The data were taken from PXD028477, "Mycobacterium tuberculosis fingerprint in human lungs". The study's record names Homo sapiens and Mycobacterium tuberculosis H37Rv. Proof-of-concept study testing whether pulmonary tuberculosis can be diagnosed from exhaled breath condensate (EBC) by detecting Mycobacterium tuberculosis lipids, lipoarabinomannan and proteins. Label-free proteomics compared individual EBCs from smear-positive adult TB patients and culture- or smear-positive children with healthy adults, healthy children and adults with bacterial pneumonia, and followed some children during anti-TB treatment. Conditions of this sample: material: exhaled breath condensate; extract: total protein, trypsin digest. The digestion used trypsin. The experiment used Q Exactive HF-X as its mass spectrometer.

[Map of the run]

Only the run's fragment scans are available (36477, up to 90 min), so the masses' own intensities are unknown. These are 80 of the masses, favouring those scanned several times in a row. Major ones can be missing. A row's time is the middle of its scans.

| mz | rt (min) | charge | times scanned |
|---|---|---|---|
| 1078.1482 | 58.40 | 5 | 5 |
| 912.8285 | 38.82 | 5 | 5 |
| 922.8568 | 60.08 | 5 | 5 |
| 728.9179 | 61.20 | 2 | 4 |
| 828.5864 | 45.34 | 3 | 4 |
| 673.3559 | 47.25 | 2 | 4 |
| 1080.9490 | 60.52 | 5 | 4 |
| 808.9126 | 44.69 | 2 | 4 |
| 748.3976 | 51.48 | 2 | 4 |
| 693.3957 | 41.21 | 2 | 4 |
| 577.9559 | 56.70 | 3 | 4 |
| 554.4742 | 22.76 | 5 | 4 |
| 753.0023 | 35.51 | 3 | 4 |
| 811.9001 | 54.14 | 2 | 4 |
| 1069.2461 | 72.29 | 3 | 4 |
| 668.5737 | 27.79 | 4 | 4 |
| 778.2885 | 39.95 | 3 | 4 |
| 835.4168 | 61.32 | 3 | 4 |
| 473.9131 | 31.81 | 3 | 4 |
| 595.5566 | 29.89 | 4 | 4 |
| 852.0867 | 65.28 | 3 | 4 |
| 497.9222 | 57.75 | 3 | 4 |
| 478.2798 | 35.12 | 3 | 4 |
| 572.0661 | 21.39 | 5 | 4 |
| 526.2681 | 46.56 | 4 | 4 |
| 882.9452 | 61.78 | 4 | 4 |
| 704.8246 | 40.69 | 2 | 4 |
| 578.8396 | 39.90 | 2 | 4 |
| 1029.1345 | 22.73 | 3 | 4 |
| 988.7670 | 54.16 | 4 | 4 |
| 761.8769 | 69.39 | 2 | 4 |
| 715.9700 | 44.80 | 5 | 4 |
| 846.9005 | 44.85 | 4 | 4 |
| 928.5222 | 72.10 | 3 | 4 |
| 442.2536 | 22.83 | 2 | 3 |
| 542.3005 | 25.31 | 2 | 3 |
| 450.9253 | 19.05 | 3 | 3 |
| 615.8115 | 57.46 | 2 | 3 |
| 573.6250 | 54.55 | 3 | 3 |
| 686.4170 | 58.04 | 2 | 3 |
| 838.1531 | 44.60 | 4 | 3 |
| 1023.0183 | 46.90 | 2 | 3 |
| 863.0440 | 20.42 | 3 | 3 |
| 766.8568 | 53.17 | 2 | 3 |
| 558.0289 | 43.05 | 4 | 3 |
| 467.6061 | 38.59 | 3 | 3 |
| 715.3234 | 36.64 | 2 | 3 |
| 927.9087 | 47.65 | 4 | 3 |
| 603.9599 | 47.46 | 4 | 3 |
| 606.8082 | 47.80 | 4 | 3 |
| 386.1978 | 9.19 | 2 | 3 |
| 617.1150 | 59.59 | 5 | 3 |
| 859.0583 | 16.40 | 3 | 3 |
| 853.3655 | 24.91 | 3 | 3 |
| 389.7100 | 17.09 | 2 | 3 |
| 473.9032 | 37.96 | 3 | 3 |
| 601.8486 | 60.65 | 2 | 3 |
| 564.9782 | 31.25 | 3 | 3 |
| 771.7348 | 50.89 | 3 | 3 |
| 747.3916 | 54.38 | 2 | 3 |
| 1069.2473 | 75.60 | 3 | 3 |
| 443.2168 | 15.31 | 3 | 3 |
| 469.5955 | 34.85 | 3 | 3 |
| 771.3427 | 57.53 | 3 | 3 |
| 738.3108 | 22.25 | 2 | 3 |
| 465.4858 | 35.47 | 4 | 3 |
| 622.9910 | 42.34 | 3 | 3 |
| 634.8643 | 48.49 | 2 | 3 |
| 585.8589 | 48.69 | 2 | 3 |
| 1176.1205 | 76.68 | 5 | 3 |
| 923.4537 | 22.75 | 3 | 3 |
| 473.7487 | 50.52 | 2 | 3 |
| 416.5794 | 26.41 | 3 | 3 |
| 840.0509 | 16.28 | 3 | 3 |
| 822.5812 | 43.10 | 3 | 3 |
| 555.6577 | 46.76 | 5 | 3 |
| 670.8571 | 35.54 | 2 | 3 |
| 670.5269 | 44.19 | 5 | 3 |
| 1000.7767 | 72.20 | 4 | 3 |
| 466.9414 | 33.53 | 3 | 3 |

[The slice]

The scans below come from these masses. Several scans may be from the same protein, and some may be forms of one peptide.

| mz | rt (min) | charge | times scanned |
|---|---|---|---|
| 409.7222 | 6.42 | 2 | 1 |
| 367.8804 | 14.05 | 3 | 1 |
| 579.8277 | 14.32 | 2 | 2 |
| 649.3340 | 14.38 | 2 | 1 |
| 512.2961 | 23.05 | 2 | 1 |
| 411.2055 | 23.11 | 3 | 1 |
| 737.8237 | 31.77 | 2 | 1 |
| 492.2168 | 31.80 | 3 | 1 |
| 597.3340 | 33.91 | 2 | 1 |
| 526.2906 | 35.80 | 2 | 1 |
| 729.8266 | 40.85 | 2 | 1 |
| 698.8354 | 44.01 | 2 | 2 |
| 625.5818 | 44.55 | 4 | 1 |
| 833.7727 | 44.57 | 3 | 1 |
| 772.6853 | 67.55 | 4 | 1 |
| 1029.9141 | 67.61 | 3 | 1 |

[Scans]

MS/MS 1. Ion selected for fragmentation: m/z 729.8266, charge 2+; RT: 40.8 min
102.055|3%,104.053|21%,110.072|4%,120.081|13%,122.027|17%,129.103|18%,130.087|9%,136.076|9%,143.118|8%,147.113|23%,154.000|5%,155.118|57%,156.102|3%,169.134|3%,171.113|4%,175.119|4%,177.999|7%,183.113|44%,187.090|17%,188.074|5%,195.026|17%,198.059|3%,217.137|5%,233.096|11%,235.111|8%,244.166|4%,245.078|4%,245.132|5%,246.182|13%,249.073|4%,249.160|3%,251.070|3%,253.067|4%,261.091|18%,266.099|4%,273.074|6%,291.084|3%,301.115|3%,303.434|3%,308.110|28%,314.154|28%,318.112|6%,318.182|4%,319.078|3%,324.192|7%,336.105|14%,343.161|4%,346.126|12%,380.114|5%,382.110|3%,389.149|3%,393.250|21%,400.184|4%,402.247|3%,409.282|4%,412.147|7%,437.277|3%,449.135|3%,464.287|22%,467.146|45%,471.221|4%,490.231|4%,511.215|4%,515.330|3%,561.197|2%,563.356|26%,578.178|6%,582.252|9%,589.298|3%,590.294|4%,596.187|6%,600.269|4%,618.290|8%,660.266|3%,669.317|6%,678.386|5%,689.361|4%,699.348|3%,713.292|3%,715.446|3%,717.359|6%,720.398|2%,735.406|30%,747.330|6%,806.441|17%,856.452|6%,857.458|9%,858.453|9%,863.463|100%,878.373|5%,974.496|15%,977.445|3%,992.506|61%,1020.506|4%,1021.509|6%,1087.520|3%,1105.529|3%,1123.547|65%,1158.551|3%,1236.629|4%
Peptide candidates:
#1 C(+119.00)LMEGAGDVAFVK, probability 0.90
Annotated peaks: 147.113 y1 | 246.182 y2 | 393.250 y3 | 464.287 y4 | 563.356 y5 | 678.386 y6 | 735.406 y7 | 806.441 y8 | 863.463 y9 | 992.506 y10 | 1123.547 y11 | 1236.629 y12 | 336.105 b2 | 467.146 b3 | 596.187 b4 | 129.103 y1-H2O | 130.087 y1-NH3 | 974.496 y10-H2O | 1105.529 y11-H2O | 449.135 b3-H2O | 578.178 b4-H2O | 195.026 a1 | 308.110 a2 | 143.118 int. VA-CO | 171.113 int. VA | 217.137 int. LM-CO | 233.096 int. ME-CO | 245.132 int. LM | 261.091 int. ME | 301.115 int. GAGD | 318.112 int. MEG | 318.182 int. VAF | 343.161 int. AGDV | 389.149 int. MEGA | 102.055 immonium E | 104.053 immonium M | 120.081 immonium F

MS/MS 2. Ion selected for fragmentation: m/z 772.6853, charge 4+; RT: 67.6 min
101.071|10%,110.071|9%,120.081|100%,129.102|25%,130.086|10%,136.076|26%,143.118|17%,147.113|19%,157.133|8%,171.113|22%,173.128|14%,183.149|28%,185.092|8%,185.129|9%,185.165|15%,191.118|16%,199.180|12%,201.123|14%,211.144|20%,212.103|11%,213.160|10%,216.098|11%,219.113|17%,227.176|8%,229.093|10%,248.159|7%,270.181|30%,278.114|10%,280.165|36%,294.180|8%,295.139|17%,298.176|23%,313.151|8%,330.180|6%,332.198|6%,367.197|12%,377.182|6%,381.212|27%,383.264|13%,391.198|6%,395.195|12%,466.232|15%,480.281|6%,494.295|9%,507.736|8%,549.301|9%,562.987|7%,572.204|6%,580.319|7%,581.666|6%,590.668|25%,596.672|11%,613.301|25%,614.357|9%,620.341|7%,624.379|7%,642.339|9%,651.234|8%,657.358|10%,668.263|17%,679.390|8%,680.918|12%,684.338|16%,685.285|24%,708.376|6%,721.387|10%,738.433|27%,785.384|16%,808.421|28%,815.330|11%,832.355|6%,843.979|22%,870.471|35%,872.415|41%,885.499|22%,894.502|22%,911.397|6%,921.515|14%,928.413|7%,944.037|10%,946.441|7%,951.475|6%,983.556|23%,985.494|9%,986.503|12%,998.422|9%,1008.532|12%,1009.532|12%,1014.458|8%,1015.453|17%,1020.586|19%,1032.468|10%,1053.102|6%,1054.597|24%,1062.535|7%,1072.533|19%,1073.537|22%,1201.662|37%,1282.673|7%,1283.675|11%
Peptide candidates:
#1 GSHGKIVELVKVLDPNTVFALVNYISFK, probability 0.99
Annotated peaks: 147.113 y1 | 294.180 y2 | 381.212 y3 | 494.295 y4 | 657.358 y5 | 870.471 y7 | 983.556 y8 | 1054.597 y9 | 1201.662 y10 | 580.319 b6 | 679.390 b7 | 808.421 b8 | 921.515 b9 | 1020.586 b10 | 624.379 b12²⁺ | 680.918 b13²⁺ | 738.433 b14²⁺ | 843.979 b16²⁺ | 562.987 b16³⁺ | 894.502 b17²⁺ | 596.672 b17³⁺ | 944.037 b18²⁺ | 1053.102 b20²⁺ | 129.102 y1-H2O | 130.086 y1-NH3 | 885.499 b17-H2O²⁺ | 295.139 int. PNT-H2O | 313.151 int. PNT | 332.198 int. FAL | 377.182 int. VNY | 391.198 int. NYI | 110.071 immonium H | 120.081 immonium F | 136.076 immonium Y
Likely interfering peptide: NNNDNIFLSPLSISTAFAM(+15.99)TK, charge 3, m/z 772.05; its peaks: 229.093 b2 | 248.159 y2 | 395.195 y3 | 466.232 y4 | 572.204 b5 | 613.301 y5 | 684.338 y6 | 685.285 b6 | 785.384 y7 | 832.355 b7 | 872.415 y8 | 1032.468 b9 | 1072.533 y10 | 1282.673 y12

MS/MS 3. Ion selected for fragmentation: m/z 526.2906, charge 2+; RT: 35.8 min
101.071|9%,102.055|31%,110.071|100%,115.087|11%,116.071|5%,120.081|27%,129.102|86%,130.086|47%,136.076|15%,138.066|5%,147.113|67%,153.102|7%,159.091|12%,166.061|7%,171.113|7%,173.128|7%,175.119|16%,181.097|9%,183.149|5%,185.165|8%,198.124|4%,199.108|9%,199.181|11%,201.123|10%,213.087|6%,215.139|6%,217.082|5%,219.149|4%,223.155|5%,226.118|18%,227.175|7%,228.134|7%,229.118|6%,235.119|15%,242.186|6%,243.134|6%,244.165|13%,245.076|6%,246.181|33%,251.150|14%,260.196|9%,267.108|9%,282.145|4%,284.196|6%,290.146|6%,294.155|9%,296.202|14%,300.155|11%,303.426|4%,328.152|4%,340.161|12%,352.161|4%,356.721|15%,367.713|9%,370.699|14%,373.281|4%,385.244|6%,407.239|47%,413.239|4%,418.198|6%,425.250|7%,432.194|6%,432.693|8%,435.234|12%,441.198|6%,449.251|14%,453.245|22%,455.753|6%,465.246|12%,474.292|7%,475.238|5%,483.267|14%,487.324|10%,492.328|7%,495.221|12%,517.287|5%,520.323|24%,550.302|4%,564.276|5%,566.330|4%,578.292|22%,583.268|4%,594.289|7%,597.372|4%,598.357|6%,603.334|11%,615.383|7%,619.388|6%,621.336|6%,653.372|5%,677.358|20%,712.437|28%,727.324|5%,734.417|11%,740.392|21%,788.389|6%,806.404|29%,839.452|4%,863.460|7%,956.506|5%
Peptide candidates:
#1 (+27.99)-IGLHEVEVK, probability 0.85
Annotated peaks: 147.113 y1 | 246.181 y2 | 474.292 y4 | 603.334 y5 | 740.392 y6 | 370.699 y6²⁺ | 455.753 y8²⁺ | 199.108 b2 | 449.251 b4 | 578.292 b5 | 677.358 b6 | 806.404 b7 | 453.245 b8²⁺ | 129.102 y1-H2O | 130.086 y1-NH3 | 181.097 b2-H2O | 788.389 b7-H2O | 171.113 a2 | 284.196 a3 | 550.302 a5 | 517.287 prec-H2O²⁺ | 495.221 int. HEVE | 102.055 immonium E | 110.071 immonium H

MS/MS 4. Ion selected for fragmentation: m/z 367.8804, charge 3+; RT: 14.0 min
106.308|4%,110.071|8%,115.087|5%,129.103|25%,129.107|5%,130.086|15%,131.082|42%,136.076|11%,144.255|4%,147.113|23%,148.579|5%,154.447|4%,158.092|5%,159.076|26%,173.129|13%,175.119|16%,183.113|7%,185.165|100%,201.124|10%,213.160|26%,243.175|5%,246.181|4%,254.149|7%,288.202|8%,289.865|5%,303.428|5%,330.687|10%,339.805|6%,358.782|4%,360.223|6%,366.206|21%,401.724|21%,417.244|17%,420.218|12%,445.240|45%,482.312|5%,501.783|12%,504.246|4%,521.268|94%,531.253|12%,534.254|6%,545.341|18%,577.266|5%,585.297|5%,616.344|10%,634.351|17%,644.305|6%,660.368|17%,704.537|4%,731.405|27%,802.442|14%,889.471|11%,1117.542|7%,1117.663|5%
Peptide candidates:
#1 VLSAADKGNVK, probability 0.99
Annotated peaks: 147.113 y1 | 246.181 y2 | 360.223 y3 | 417.244 y4 | 545.341 y5 | 660.368 y6 | 330.687 y6²⁺ | 731.405 y7 | 366.206 y7²⁺ | 802.442 y8 | 401.724 y8²⁺ | 889.471 y9 | 445.240 y9²⁺ | 501.783 y10²⁺ | 213.160 b2 | 129.103 y1-H2O | 130.086 y1-NH3 | 420.218 b9-NH3²⁺ | 185.165 a2 | 131.082 int. SA-CO | 159.076 int. SA | 173.129 int. LS-CO | 183.113 int. LS-H2O | 201.124 int. LS

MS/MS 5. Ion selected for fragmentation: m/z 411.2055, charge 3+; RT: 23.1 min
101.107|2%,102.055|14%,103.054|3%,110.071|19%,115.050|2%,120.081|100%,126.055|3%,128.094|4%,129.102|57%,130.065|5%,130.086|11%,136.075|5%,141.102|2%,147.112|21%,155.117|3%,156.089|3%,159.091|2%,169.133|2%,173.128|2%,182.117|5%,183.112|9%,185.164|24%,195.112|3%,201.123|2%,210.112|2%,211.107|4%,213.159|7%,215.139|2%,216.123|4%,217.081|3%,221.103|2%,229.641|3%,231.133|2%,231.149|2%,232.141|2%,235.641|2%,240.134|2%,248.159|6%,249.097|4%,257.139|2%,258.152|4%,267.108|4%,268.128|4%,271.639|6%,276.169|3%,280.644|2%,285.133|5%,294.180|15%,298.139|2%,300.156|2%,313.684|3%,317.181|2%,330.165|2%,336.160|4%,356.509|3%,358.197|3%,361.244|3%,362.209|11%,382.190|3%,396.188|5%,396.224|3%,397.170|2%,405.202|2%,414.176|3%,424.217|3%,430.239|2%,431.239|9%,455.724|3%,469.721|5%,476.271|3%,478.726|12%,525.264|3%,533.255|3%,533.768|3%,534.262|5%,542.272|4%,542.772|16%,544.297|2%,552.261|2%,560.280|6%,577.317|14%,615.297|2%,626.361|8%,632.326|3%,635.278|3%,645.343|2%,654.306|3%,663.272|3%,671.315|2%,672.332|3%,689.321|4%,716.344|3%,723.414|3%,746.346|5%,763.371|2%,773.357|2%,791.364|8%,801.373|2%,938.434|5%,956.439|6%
Peptide candidates: no peptide assigned

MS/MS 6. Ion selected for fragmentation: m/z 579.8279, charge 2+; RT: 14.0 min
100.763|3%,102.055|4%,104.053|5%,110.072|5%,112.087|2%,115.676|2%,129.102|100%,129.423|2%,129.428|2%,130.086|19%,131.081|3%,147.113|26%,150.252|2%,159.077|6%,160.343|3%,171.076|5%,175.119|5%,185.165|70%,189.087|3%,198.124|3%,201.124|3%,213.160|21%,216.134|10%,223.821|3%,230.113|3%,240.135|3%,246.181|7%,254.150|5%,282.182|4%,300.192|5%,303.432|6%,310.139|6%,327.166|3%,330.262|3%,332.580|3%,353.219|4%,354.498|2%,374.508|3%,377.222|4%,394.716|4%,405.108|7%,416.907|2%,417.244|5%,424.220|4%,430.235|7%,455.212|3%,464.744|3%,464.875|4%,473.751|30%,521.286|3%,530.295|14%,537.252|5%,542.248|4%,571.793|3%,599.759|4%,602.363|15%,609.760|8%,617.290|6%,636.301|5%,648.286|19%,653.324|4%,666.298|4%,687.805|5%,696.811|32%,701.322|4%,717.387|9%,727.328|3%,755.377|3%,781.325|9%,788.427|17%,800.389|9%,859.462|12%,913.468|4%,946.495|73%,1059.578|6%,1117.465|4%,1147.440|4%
Compared with scan 4, the neutral mass is about 57.02 Da heavier. Shared peaks include that scan's b2, y1, y2 and y4. Shifted by that mass, divided by the ion's charge: scan 4's y5 to 602.363, y6 to 717.387, y7 to 788.427, y7²⁺ to 394.716, y8 to 859.462.
Peptide candidates:
#1 VLSAADK(+57.02)GNVK, probability 0.75
Annotated peaks: 147.113 y1 | 246.181 y2 | 417.244 y4 | 602.363 y5 | 717.387 y6 | 788.427 y7 | 394.716 y7²⁺ | 859.462 y8 | 430.235 y8²⁺ | 946.495 y9 | 473.751 y9²⁺ | 1059.578 y10 | 530.295 y10²⁺ | 213.160 b2 | 300.192 b3 | 913.468 b9 | 129.102 y1-H2O | 130.086 y1-NH3 | 464.744 y9-H2O²⁺ | 521.286 y10-H2O²⁺ | 282.182 b3-H2O | 353.219 b4-H2O | 185.165 a2 | 131.081 int. SA-CO | 159.077 int. SA | 201.124 int. LS | 230.113 int. SAA

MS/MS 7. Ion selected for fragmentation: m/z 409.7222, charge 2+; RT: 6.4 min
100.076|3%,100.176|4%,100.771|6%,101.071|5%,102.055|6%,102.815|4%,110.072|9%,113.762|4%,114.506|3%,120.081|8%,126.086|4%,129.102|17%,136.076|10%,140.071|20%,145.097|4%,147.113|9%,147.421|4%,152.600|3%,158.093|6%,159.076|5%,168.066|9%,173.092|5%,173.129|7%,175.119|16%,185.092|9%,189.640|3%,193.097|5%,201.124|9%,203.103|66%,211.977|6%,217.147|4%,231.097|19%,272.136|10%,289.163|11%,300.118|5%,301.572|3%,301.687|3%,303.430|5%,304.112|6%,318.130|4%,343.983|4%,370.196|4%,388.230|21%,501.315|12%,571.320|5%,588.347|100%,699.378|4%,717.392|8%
Peptide candidates: unknown

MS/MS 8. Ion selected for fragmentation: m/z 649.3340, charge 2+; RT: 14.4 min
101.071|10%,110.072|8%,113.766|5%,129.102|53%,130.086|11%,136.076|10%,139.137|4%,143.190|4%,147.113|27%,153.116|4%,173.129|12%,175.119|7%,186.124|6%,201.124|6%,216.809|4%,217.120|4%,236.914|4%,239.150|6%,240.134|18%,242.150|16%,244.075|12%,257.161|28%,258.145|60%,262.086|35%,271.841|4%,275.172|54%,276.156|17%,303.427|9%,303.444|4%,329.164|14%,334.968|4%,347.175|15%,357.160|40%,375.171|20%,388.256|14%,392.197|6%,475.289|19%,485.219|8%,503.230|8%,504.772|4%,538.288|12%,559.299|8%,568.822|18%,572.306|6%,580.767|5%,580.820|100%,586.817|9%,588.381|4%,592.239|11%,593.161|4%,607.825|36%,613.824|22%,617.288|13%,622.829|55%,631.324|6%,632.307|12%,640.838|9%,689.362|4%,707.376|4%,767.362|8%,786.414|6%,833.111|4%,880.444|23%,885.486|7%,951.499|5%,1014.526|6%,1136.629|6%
Peptide candidates: no confident match

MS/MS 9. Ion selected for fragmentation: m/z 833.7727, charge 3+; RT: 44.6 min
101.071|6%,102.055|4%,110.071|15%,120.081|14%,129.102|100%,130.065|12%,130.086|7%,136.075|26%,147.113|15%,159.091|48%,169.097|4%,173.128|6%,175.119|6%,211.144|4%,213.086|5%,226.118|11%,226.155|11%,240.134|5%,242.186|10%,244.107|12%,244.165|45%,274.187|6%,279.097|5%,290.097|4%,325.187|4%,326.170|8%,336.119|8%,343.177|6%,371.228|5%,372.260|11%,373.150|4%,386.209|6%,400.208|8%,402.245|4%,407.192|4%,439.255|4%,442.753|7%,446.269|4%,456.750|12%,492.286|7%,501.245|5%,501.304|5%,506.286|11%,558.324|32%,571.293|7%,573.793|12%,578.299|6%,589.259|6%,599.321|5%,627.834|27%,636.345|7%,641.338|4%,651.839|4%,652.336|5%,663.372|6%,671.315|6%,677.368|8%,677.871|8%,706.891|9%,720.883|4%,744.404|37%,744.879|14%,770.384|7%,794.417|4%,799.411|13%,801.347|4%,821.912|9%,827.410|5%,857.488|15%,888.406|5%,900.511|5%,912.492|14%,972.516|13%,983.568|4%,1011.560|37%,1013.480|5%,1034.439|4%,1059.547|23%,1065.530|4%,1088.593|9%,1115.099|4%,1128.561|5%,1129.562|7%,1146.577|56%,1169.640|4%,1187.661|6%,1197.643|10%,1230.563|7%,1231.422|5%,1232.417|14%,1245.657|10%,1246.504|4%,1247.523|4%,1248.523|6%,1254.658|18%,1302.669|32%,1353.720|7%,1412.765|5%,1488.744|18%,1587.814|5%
Peptide candidates:
#1 LKEGAHYLVWGVSSDLWGEKPK, probability 0.99
Annotated peaks: 147.113 y1 | 244.165 y2 | 372.260 y3 | 501.304 y4 | 558.324 y5 | 744.404 y6 | 857.488 y7 | 972.516 y8 | 1059.547 y9 | 1146.577 y10 | 573.793 y10²⁺ | 1245.657 y11 | 1302.669 y12 | 651.839 y12²⁺ | 1488.744 y13 | 744.879 y13²⁺ | 1587.814 y14 | 794.417 y14²⁺ | 1129.562 y20²⁺ | 242.186 b2 | 371.228 b3 | 636.345 b6 | 799.411 b7 | 400.208 b7²⁺ | 912.492 b8 | 456.750 b8²⁺ | 1011.560 b9 | 506.286 b9²⁺ | 1197.643 b10 | 599.321 b10²⁺ | 1254.658 b11 | 627.834 b11²⁺ | 1353.720 b12 | 677.368 b12²⁺ | 720.883 b13²⁺ | 821.912 b15²⁺ | 129.102 y1-H2O | 130.086 y1-NH3 | 226.155 y2-H2O | 983.568 a9 | 1169.640 a10 | 244.107 int. WG | 290.097 int. SSD | 343.177 int. VWG | 373.150 int. WGE | 501.245 int. WGEK | 102.055 immonium E | 110.071 immonium H | 136.075 immonium Y | 159.091 immonium W | 652.336 y12²⁺ 13C | 677.871 b12²⁺ 13C

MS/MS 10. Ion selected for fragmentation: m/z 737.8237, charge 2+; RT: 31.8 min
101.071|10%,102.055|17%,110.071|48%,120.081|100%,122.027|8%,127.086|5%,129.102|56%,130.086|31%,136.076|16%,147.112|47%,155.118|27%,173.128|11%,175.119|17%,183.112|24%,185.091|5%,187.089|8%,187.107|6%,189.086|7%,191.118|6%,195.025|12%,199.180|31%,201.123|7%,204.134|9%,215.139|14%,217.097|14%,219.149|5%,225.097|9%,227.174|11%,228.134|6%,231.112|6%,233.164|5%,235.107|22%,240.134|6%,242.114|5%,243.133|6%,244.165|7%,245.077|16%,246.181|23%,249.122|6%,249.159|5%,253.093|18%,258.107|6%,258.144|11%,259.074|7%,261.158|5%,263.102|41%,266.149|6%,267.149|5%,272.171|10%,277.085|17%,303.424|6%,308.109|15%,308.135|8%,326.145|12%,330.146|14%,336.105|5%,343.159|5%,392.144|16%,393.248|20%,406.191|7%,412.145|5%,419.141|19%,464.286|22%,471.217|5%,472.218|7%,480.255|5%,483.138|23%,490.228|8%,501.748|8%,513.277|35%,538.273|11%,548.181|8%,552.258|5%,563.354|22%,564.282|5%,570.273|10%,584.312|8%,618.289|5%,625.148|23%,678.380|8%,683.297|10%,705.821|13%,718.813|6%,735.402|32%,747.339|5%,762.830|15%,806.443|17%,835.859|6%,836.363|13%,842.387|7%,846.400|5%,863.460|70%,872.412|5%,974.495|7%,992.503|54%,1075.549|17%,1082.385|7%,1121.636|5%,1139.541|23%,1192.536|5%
Compared with scan 1, this peptide measures about 15.99 Da heavier. The peaks in common include scan 1's y3, y4, y5, y6, y7, y8, y9 and y10. Moved by the same mass: that scan's b3 to 483.138, y11 to 1139.541.
Peptide candidates:
#1 C(+119.00)LM(+15.99)EGAGDVAFVK, probability 0.85
Annotated peaks: 147.112 y1 | 246.181 y2 | 393.248 y3 | 464.286 y4 | 563.354 y5 | 678.380 y6 | 735.402 y7 | 806.443 y8 | 863.460 y9 | 992.503 y10 | 1139.541 y11 | 570.273 y11²⁺ | 336.105 b2 | 483.138 b3 | 1082.385 b10 | 129.102 y1-H2O | 130.086 y1-NH3 | 974.495 y10-H2O | 538.273 y11-CH4SO²⁺ | 419.141 b3-CH4SO | 548.181 b4-CH4SO | 195.025 a1 | 308.109 a2 | 705.821 prec-CH4SO²⁺ | 258.107 int. EGA | 343.159 int. AGDV | 102.055 immonium E | 120.081 immonium F

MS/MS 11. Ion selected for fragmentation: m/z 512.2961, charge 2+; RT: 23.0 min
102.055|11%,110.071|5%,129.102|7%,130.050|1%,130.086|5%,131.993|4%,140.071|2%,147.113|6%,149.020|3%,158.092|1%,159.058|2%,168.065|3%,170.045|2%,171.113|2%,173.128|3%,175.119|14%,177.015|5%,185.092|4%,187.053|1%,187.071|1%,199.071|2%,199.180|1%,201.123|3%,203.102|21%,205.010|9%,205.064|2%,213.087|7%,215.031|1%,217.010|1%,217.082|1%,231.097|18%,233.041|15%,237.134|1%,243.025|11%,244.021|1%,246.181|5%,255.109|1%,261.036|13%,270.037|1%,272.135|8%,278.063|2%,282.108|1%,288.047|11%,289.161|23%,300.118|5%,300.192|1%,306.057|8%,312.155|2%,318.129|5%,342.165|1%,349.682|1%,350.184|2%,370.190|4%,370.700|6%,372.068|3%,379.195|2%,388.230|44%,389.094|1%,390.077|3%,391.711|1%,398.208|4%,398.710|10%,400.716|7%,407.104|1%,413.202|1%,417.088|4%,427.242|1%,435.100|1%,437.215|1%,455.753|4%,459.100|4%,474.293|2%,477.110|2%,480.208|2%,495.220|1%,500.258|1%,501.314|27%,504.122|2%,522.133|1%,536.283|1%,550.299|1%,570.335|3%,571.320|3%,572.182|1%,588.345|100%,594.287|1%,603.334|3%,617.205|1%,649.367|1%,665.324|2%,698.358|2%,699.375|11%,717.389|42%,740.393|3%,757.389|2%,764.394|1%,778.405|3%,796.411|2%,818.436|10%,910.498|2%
Compared with scan 3, this peptide measures about 27.99 Da lighter. Shared peaks include scan 3's y1, y2, y4, y5, y6, y6²⁺ and y8²⁺. Shifted by that mass: scan 3's b2 to 171.113, b5 to 550.299, b6 to 649.367, b7 to 778.405.
Peptide candidates:
#1 IGLHEVEVK, probability 0.90
Annotated peaks: 147.113 y1 | 246.181 y2 | 474.293 y4 | 603.334 y5 | 740.393 y6 | 370.700 y6²⁺ | 427.242 y7²⁺ | 910.498 y8 | 455.753 y8²⁺ | 171.113 b2 | 550.299 b5 | 649.367 b6 | 778.405 b7 | 129.102 y1-H2O | 130.086 y1-NH3 | 102.055 immonium E | 110.071 immonium H

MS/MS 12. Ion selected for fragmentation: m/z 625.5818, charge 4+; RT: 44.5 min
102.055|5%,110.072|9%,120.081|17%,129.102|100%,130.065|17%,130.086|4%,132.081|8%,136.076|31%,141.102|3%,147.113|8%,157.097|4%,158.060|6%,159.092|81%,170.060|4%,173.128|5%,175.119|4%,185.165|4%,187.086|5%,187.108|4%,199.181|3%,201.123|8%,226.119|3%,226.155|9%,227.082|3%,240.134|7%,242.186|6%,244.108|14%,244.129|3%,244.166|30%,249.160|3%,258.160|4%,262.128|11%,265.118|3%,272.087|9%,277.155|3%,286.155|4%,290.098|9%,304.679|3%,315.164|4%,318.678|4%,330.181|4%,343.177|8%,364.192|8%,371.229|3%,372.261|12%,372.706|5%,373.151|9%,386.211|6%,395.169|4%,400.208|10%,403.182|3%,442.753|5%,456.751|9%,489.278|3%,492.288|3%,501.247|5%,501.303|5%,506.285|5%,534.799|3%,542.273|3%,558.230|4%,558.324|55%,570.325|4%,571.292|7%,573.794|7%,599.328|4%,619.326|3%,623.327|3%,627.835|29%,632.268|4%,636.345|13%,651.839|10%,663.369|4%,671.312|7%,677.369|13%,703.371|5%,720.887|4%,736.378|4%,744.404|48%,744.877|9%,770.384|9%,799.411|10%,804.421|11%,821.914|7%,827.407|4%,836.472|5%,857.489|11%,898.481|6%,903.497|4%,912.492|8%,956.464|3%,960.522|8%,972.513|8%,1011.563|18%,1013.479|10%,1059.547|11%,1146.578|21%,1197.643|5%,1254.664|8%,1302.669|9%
The same neutral mass as scan 9, in a different charge state and at about the same time. The peaks in common include scan 9's y7, y8, y9, y10, y10²⁺, y12, y12²⁺ and y13²⁺.
Peptide candidates:
#1 LKEGAHYLVWGVSSDLWGEKPK, probability 0.99
Annotated peaks: 147.113 y1 | 244.166 y2 | 372.261 y3 | 501.303 y4 | 558.324 y5 | 744.404 y6 | 372.706 y6²⁺ | 857.489 y7 | 972.513 y8 | 1059.547 y9 | 1146.578 y10 | 573.794 y10²⁺ | 623.327 y11²⁺ | 1302.669 y12 | 651.839 y12²⁺ | 744.877 y13²⁺ | 242.186 b2 | 371.229 b3 | 636.345 b6 | 318.678 b6²⁺ | 799.411 b7 | 400.208 b7²⁺ | 912.492 b8 | 456.751 b8²⁺ | 1011.563 b9 | 506.285 b9²⁺ | 1197.643 b10 | 599.328 b10²⁺ | 1254.664 b11 | 627.835 b11²⁺ | 677.369 b12²⁺ | 720.887 b13²⁺ | 821.914 b15²⁺ | 129.102 y1-H2O | 130.086 y1-NH3 | 226.155 y2-H2O | 364.192 y6-NH3²⁺ | 619.326 b6-NH3 | 157.097 int. GV | 187.108 int. VS | 226.119 int. GVS-H2O | 244.108 int. WG | 244.129 int. GVS | 249.160 int. YL-CO | 258.160 int. VW-CO | 272.087 int. SSD-H2O | 277.155 int. YL | 286.155 int. VW | 290.098 int. SSD | 315.164 int. KEG | 343.177 int. VWG | 373.151 int. WGE | 395.169 int. EGAH | 403.182 int. SSDL | 501.247 int. WGEK | 102.055 immonium E | 110.072 immonium H | 136.076 immonium Y | 159.092 immonium W

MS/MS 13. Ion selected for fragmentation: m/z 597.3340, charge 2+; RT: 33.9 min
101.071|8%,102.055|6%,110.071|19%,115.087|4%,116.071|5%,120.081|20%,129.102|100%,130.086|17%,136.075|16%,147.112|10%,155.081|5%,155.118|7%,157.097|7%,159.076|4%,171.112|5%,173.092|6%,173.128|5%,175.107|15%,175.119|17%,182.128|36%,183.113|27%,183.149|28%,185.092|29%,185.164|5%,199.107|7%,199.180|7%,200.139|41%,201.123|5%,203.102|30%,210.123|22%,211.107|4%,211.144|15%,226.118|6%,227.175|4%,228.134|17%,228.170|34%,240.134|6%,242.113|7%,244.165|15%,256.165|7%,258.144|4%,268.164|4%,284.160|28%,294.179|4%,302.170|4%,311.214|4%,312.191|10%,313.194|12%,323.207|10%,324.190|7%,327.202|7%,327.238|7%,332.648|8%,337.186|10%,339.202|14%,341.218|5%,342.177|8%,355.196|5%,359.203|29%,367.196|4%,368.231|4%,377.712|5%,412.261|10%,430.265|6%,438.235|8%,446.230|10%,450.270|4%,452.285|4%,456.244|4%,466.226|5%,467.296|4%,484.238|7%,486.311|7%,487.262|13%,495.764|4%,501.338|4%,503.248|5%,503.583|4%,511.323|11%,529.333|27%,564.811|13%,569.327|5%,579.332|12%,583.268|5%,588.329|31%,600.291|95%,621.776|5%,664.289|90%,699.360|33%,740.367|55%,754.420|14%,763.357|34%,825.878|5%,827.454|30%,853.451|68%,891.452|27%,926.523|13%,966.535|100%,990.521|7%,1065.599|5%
Peptide candidates:
#1 QVLLN(-17.03)GVQPSR, probability 0.70
Annotated peaks: 175.119 y1 | 359.203 y3 | 487.262 y4 | 740.367 y7 | 853.451 y8 | 966.535 y9 | 1065.599 y10 | 228.134 b2 | 341.218 b3 | 342.177 y3-NH3 | 210.123 b2-H2O | 211.107 b2-NH3 | 323.207 b3-H2O | 324.190 b3-NH3 | 101.071 a1 | 200.139 a2 | 588.329 prec-H2O²⁺ | 367.196 int. LN(-17.03)GV

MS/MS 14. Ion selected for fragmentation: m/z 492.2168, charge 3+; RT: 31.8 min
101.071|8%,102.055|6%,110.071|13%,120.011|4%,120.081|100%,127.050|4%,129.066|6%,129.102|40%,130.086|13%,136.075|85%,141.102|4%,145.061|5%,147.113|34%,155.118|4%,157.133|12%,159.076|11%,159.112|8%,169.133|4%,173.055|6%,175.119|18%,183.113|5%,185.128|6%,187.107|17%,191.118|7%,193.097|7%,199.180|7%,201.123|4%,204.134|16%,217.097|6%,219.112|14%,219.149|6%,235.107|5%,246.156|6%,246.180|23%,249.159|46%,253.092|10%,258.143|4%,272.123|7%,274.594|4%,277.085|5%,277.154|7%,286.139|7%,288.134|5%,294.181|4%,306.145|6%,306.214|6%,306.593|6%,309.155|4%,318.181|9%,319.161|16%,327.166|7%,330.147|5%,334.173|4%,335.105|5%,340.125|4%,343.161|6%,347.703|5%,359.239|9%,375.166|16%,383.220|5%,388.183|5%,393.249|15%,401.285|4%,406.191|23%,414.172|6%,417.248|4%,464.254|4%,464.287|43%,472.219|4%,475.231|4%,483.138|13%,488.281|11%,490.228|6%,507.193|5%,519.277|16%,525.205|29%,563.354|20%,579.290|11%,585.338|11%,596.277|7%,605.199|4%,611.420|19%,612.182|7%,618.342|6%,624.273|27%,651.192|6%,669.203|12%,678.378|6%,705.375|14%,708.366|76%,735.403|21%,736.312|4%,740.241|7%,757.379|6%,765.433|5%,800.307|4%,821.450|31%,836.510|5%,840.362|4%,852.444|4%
Same neutral mass as scan 10, at another charge and at about the same time. Recurring here: that scan's b3, y1, y2, y3, y4, y5, y6 and y7.
Peptide candidates:
#1 C(+119.00)LM(+15.99)EGAGDVAFVK, probability 0.85
Annotated peaks: 147.113 y1 | 246.180 y2 | 393.249 y3 | 464.287 y4 | 563.354 y5 | 678.378 y6 | 735.403 y7 | 483.138 b3 | 612.182 b4 | 669.203 b5 | 740.241 b6 | 129.102 y1-H2O | 130.086 y1-NH3 | 651.192 b5-H2O | 272.123 int. GDV | 286.139 int. DVA | 318.181 int. VAF | 343.161 int. AGDV | 417.248 int. VAFV | 102.055 immonium E | 120.081 immonium F

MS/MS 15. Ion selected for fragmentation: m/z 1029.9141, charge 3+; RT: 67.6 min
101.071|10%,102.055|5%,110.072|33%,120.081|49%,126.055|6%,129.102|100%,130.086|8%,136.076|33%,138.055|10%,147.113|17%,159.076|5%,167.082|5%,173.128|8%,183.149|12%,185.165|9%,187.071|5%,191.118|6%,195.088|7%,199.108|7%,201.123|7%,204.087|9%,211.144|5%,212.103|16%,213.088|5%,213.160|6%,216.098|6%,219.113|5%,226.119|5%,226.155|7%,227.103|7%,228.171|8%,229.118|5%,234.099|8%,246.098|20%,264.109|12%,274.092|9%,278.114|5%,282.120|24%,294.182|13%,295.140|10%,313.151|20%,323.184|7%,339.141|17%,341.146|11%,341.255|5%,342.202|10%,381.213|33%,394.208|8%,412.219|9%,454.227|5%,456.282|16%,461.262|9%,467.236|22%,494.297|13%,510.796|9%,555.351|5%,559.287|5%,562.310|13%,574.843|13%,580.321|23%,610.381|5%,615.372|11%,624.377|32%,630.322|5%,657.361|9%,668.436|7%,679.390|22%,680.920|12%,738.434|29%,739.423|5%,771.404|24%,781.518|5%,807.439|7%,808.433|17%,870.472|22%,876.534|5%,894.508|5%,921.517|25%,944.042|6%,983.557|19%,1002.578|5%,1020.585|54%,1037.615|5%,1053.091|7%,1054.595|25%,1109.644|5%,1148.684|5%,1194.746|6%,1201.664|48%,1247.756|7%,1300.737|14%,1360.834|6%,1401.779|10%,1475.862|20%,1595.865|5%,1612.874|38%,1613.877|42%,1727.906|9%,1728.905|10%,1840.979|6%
The same neutral mass as scan 2, in a different charge state and at about the same time. Shared peaks include scan 2's y2, y3, y4, y5, y7, y8, y9 and y10.
Peptide candidates:
#1 GSHGKIVELVKVLDPNTVFALVNYISFK, probability 0.99
Annotated peaks: 147.113 y1 | 294.182 y2 | 381.213 y3 | 494.297 y4 | 657.361 y5 | 771.404 y6 | 870.472 y7 | 983.557 y8 | 1054.595 y9 | 1201.664 y10 | 1300.737 y11 | 1401.779 y12 | 1612.874 y14 | 1727.906 y15 | 1840.979 y16 | 282.120 b3 | 339.141 b4 | 467.236 b5 | 580.321 b6 | 679.390 b7 | 808.433 b8 | 921.517 b9 | 461.262 b9²⁺ | 1020.585 b10 | 510.796 b10²⁺ | 1148.684 b11 | 574.843 b11²⁺ | 1247.756 b12 | 624.377 b12²⁺ | 1360.834 b13 | 680.920 b13²⁺ | 1475.862 b14 | 738.434 b14²⁺ | 894.508 b17²⁺ | 944.042 b18²⁺ | 1053.091 b20²⁺ | 1109.644 b21²⁺ | 129.102 y1-H2O | 130.086 y1-NH3 | 264.109 b3-H2O | 562.310 b6-H2O | 1002.578 b10-H2O | 615.372 b12-H2O²⁺ | 173.128 int. TV-CO | 185.165 int. IV-CO | 191.118 int. FA-CO | 195.088 int. HG | 201.123 int. TV | 212.103 int. PN | 213.088 int. DP | 213.160 int. IV | 216.098 int. NT | 219.113 int. FA | 228.171 int. VK | 229.118 int. VE | 278.114 int. NY | 295.140 int. PNT-H2O | 313.151 int. PNT | 323.184 int. HGK | 341.255 int. KIV | 342.202 int. IVE | 412.219 int. PNTV | 456.282 int. KVLD | 559.287 int. PNTVF | 630.322 int. PNTVFA | 102.055 immonium E | 110.072 immonium H | 120.081 immonium F | 136.076 immonium Y | 1613.877 y14 13C | 1728.905 y15 13C

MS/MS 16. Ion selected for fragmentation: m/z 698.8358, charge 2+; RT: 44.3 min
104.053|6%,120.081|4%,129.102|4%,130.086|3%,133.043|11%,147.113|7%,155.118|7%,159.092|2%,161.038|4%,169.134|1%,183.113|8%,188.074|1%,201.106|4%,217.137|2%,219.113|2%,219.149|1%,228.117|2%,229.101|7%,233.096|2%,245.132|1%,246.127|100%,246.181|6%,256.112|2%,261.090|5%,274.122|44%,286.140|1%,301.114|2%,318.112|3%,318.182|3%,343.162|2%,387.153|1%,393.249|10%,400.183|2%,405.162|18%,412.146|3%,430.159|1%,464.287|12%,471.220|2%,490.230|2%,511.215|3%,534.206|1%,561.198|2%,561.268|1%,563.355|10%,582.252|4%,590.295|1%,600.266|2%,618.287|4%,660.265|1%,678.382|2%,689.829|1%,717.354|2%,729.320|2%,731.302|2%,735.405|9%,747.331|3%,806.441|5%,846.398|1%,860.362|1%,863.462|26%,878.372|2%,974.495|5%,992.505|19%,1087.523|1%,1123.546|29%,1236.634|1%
Against scan 1, the neutral mass is about 61.98 Da lighter. The peaks in common include scan 1's y5, y6, y7, y8, y9, y10, y11 and y12. Shifted by that mass: that scan's b2 to 274.122, b3 to 405.162, b4 to 534.206.
Peptide candidates:
#1 C(+57.02)LMEGAGDVAFVK, probability 0.99
Annotated peaks: 147.113 y1 | 246.181 y2 | 393.249 y3 | 464.287 y4 | 563.355 y5 | 678.382 y6 | 735.405 y7 | 806.441 y8 | 863.462 y9 | 992.505 y10 | 1123.546 y11 | 1236.634 y12 | 274.122 b2 | 405.162 b3 | 534.206 b4 | 129.102 y1-H2O | 130.086 y1-NH3 | 974.495 y10-H2O | 256.112 b2-H2O | 387.153 b3-H2O | 133.043 a1 | 246.127 a2 | 689.829 prec-H2O²⁺ | 217.137 int. LM-CO | 219.113 int. AF | 233.096 int. ME-CO | 245.132 int. LM | 261.090 int. ME | 286.140 int. DVA | 301.114 int. GAGD | 318.112 int. MEG | 318.182 int. VAF | 343.162 int. AGDV | 104.053 immonium M | 120.081 immonium F

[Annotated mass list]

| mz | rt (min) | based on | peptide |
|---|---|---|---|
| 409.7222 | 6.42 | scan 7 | unknown |
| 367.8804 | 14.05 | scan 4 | VLSAADKGNVK |
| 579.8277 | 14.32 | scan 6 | VLSAADK(+57.02)GNVK (uncertain) |
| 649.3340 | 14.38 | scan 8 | unknown |
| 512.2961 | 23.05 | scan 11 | IGLHEVEVK |
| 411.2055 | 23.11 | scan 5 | unknown |
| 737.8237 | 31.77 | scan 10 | C(+119.00)LM(+15.99)EGAGDVAFVK |
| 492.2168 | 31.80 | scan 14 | C(+119.00)LM(+15.99)EGAGDVAFVK |
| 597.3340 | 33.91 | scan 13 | QVLLN(-17.03)GVQPSR (uncertain) |
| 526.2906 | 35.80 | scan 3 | (+27.99)-IGLHEVEVK |
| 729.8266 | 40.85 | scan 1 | C(+119.00)LMEGAGDVAFVK |
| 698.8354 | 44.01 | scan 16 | C(+57.02)LMEGAGDVAFVK |
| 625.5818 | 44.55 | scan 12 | LKEGAHYLVWGVSSDLWGEKPK |
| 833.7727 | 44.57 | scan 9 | LKEGAHYLVWGVSSDLWGEKPK |
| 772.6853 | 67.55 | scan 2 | GSHGKIVELVKVLDPNTVFALVNYISFK |
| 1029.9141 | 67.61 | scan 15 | GSHGKIVELVKVLDPNTVFALVNYISFK |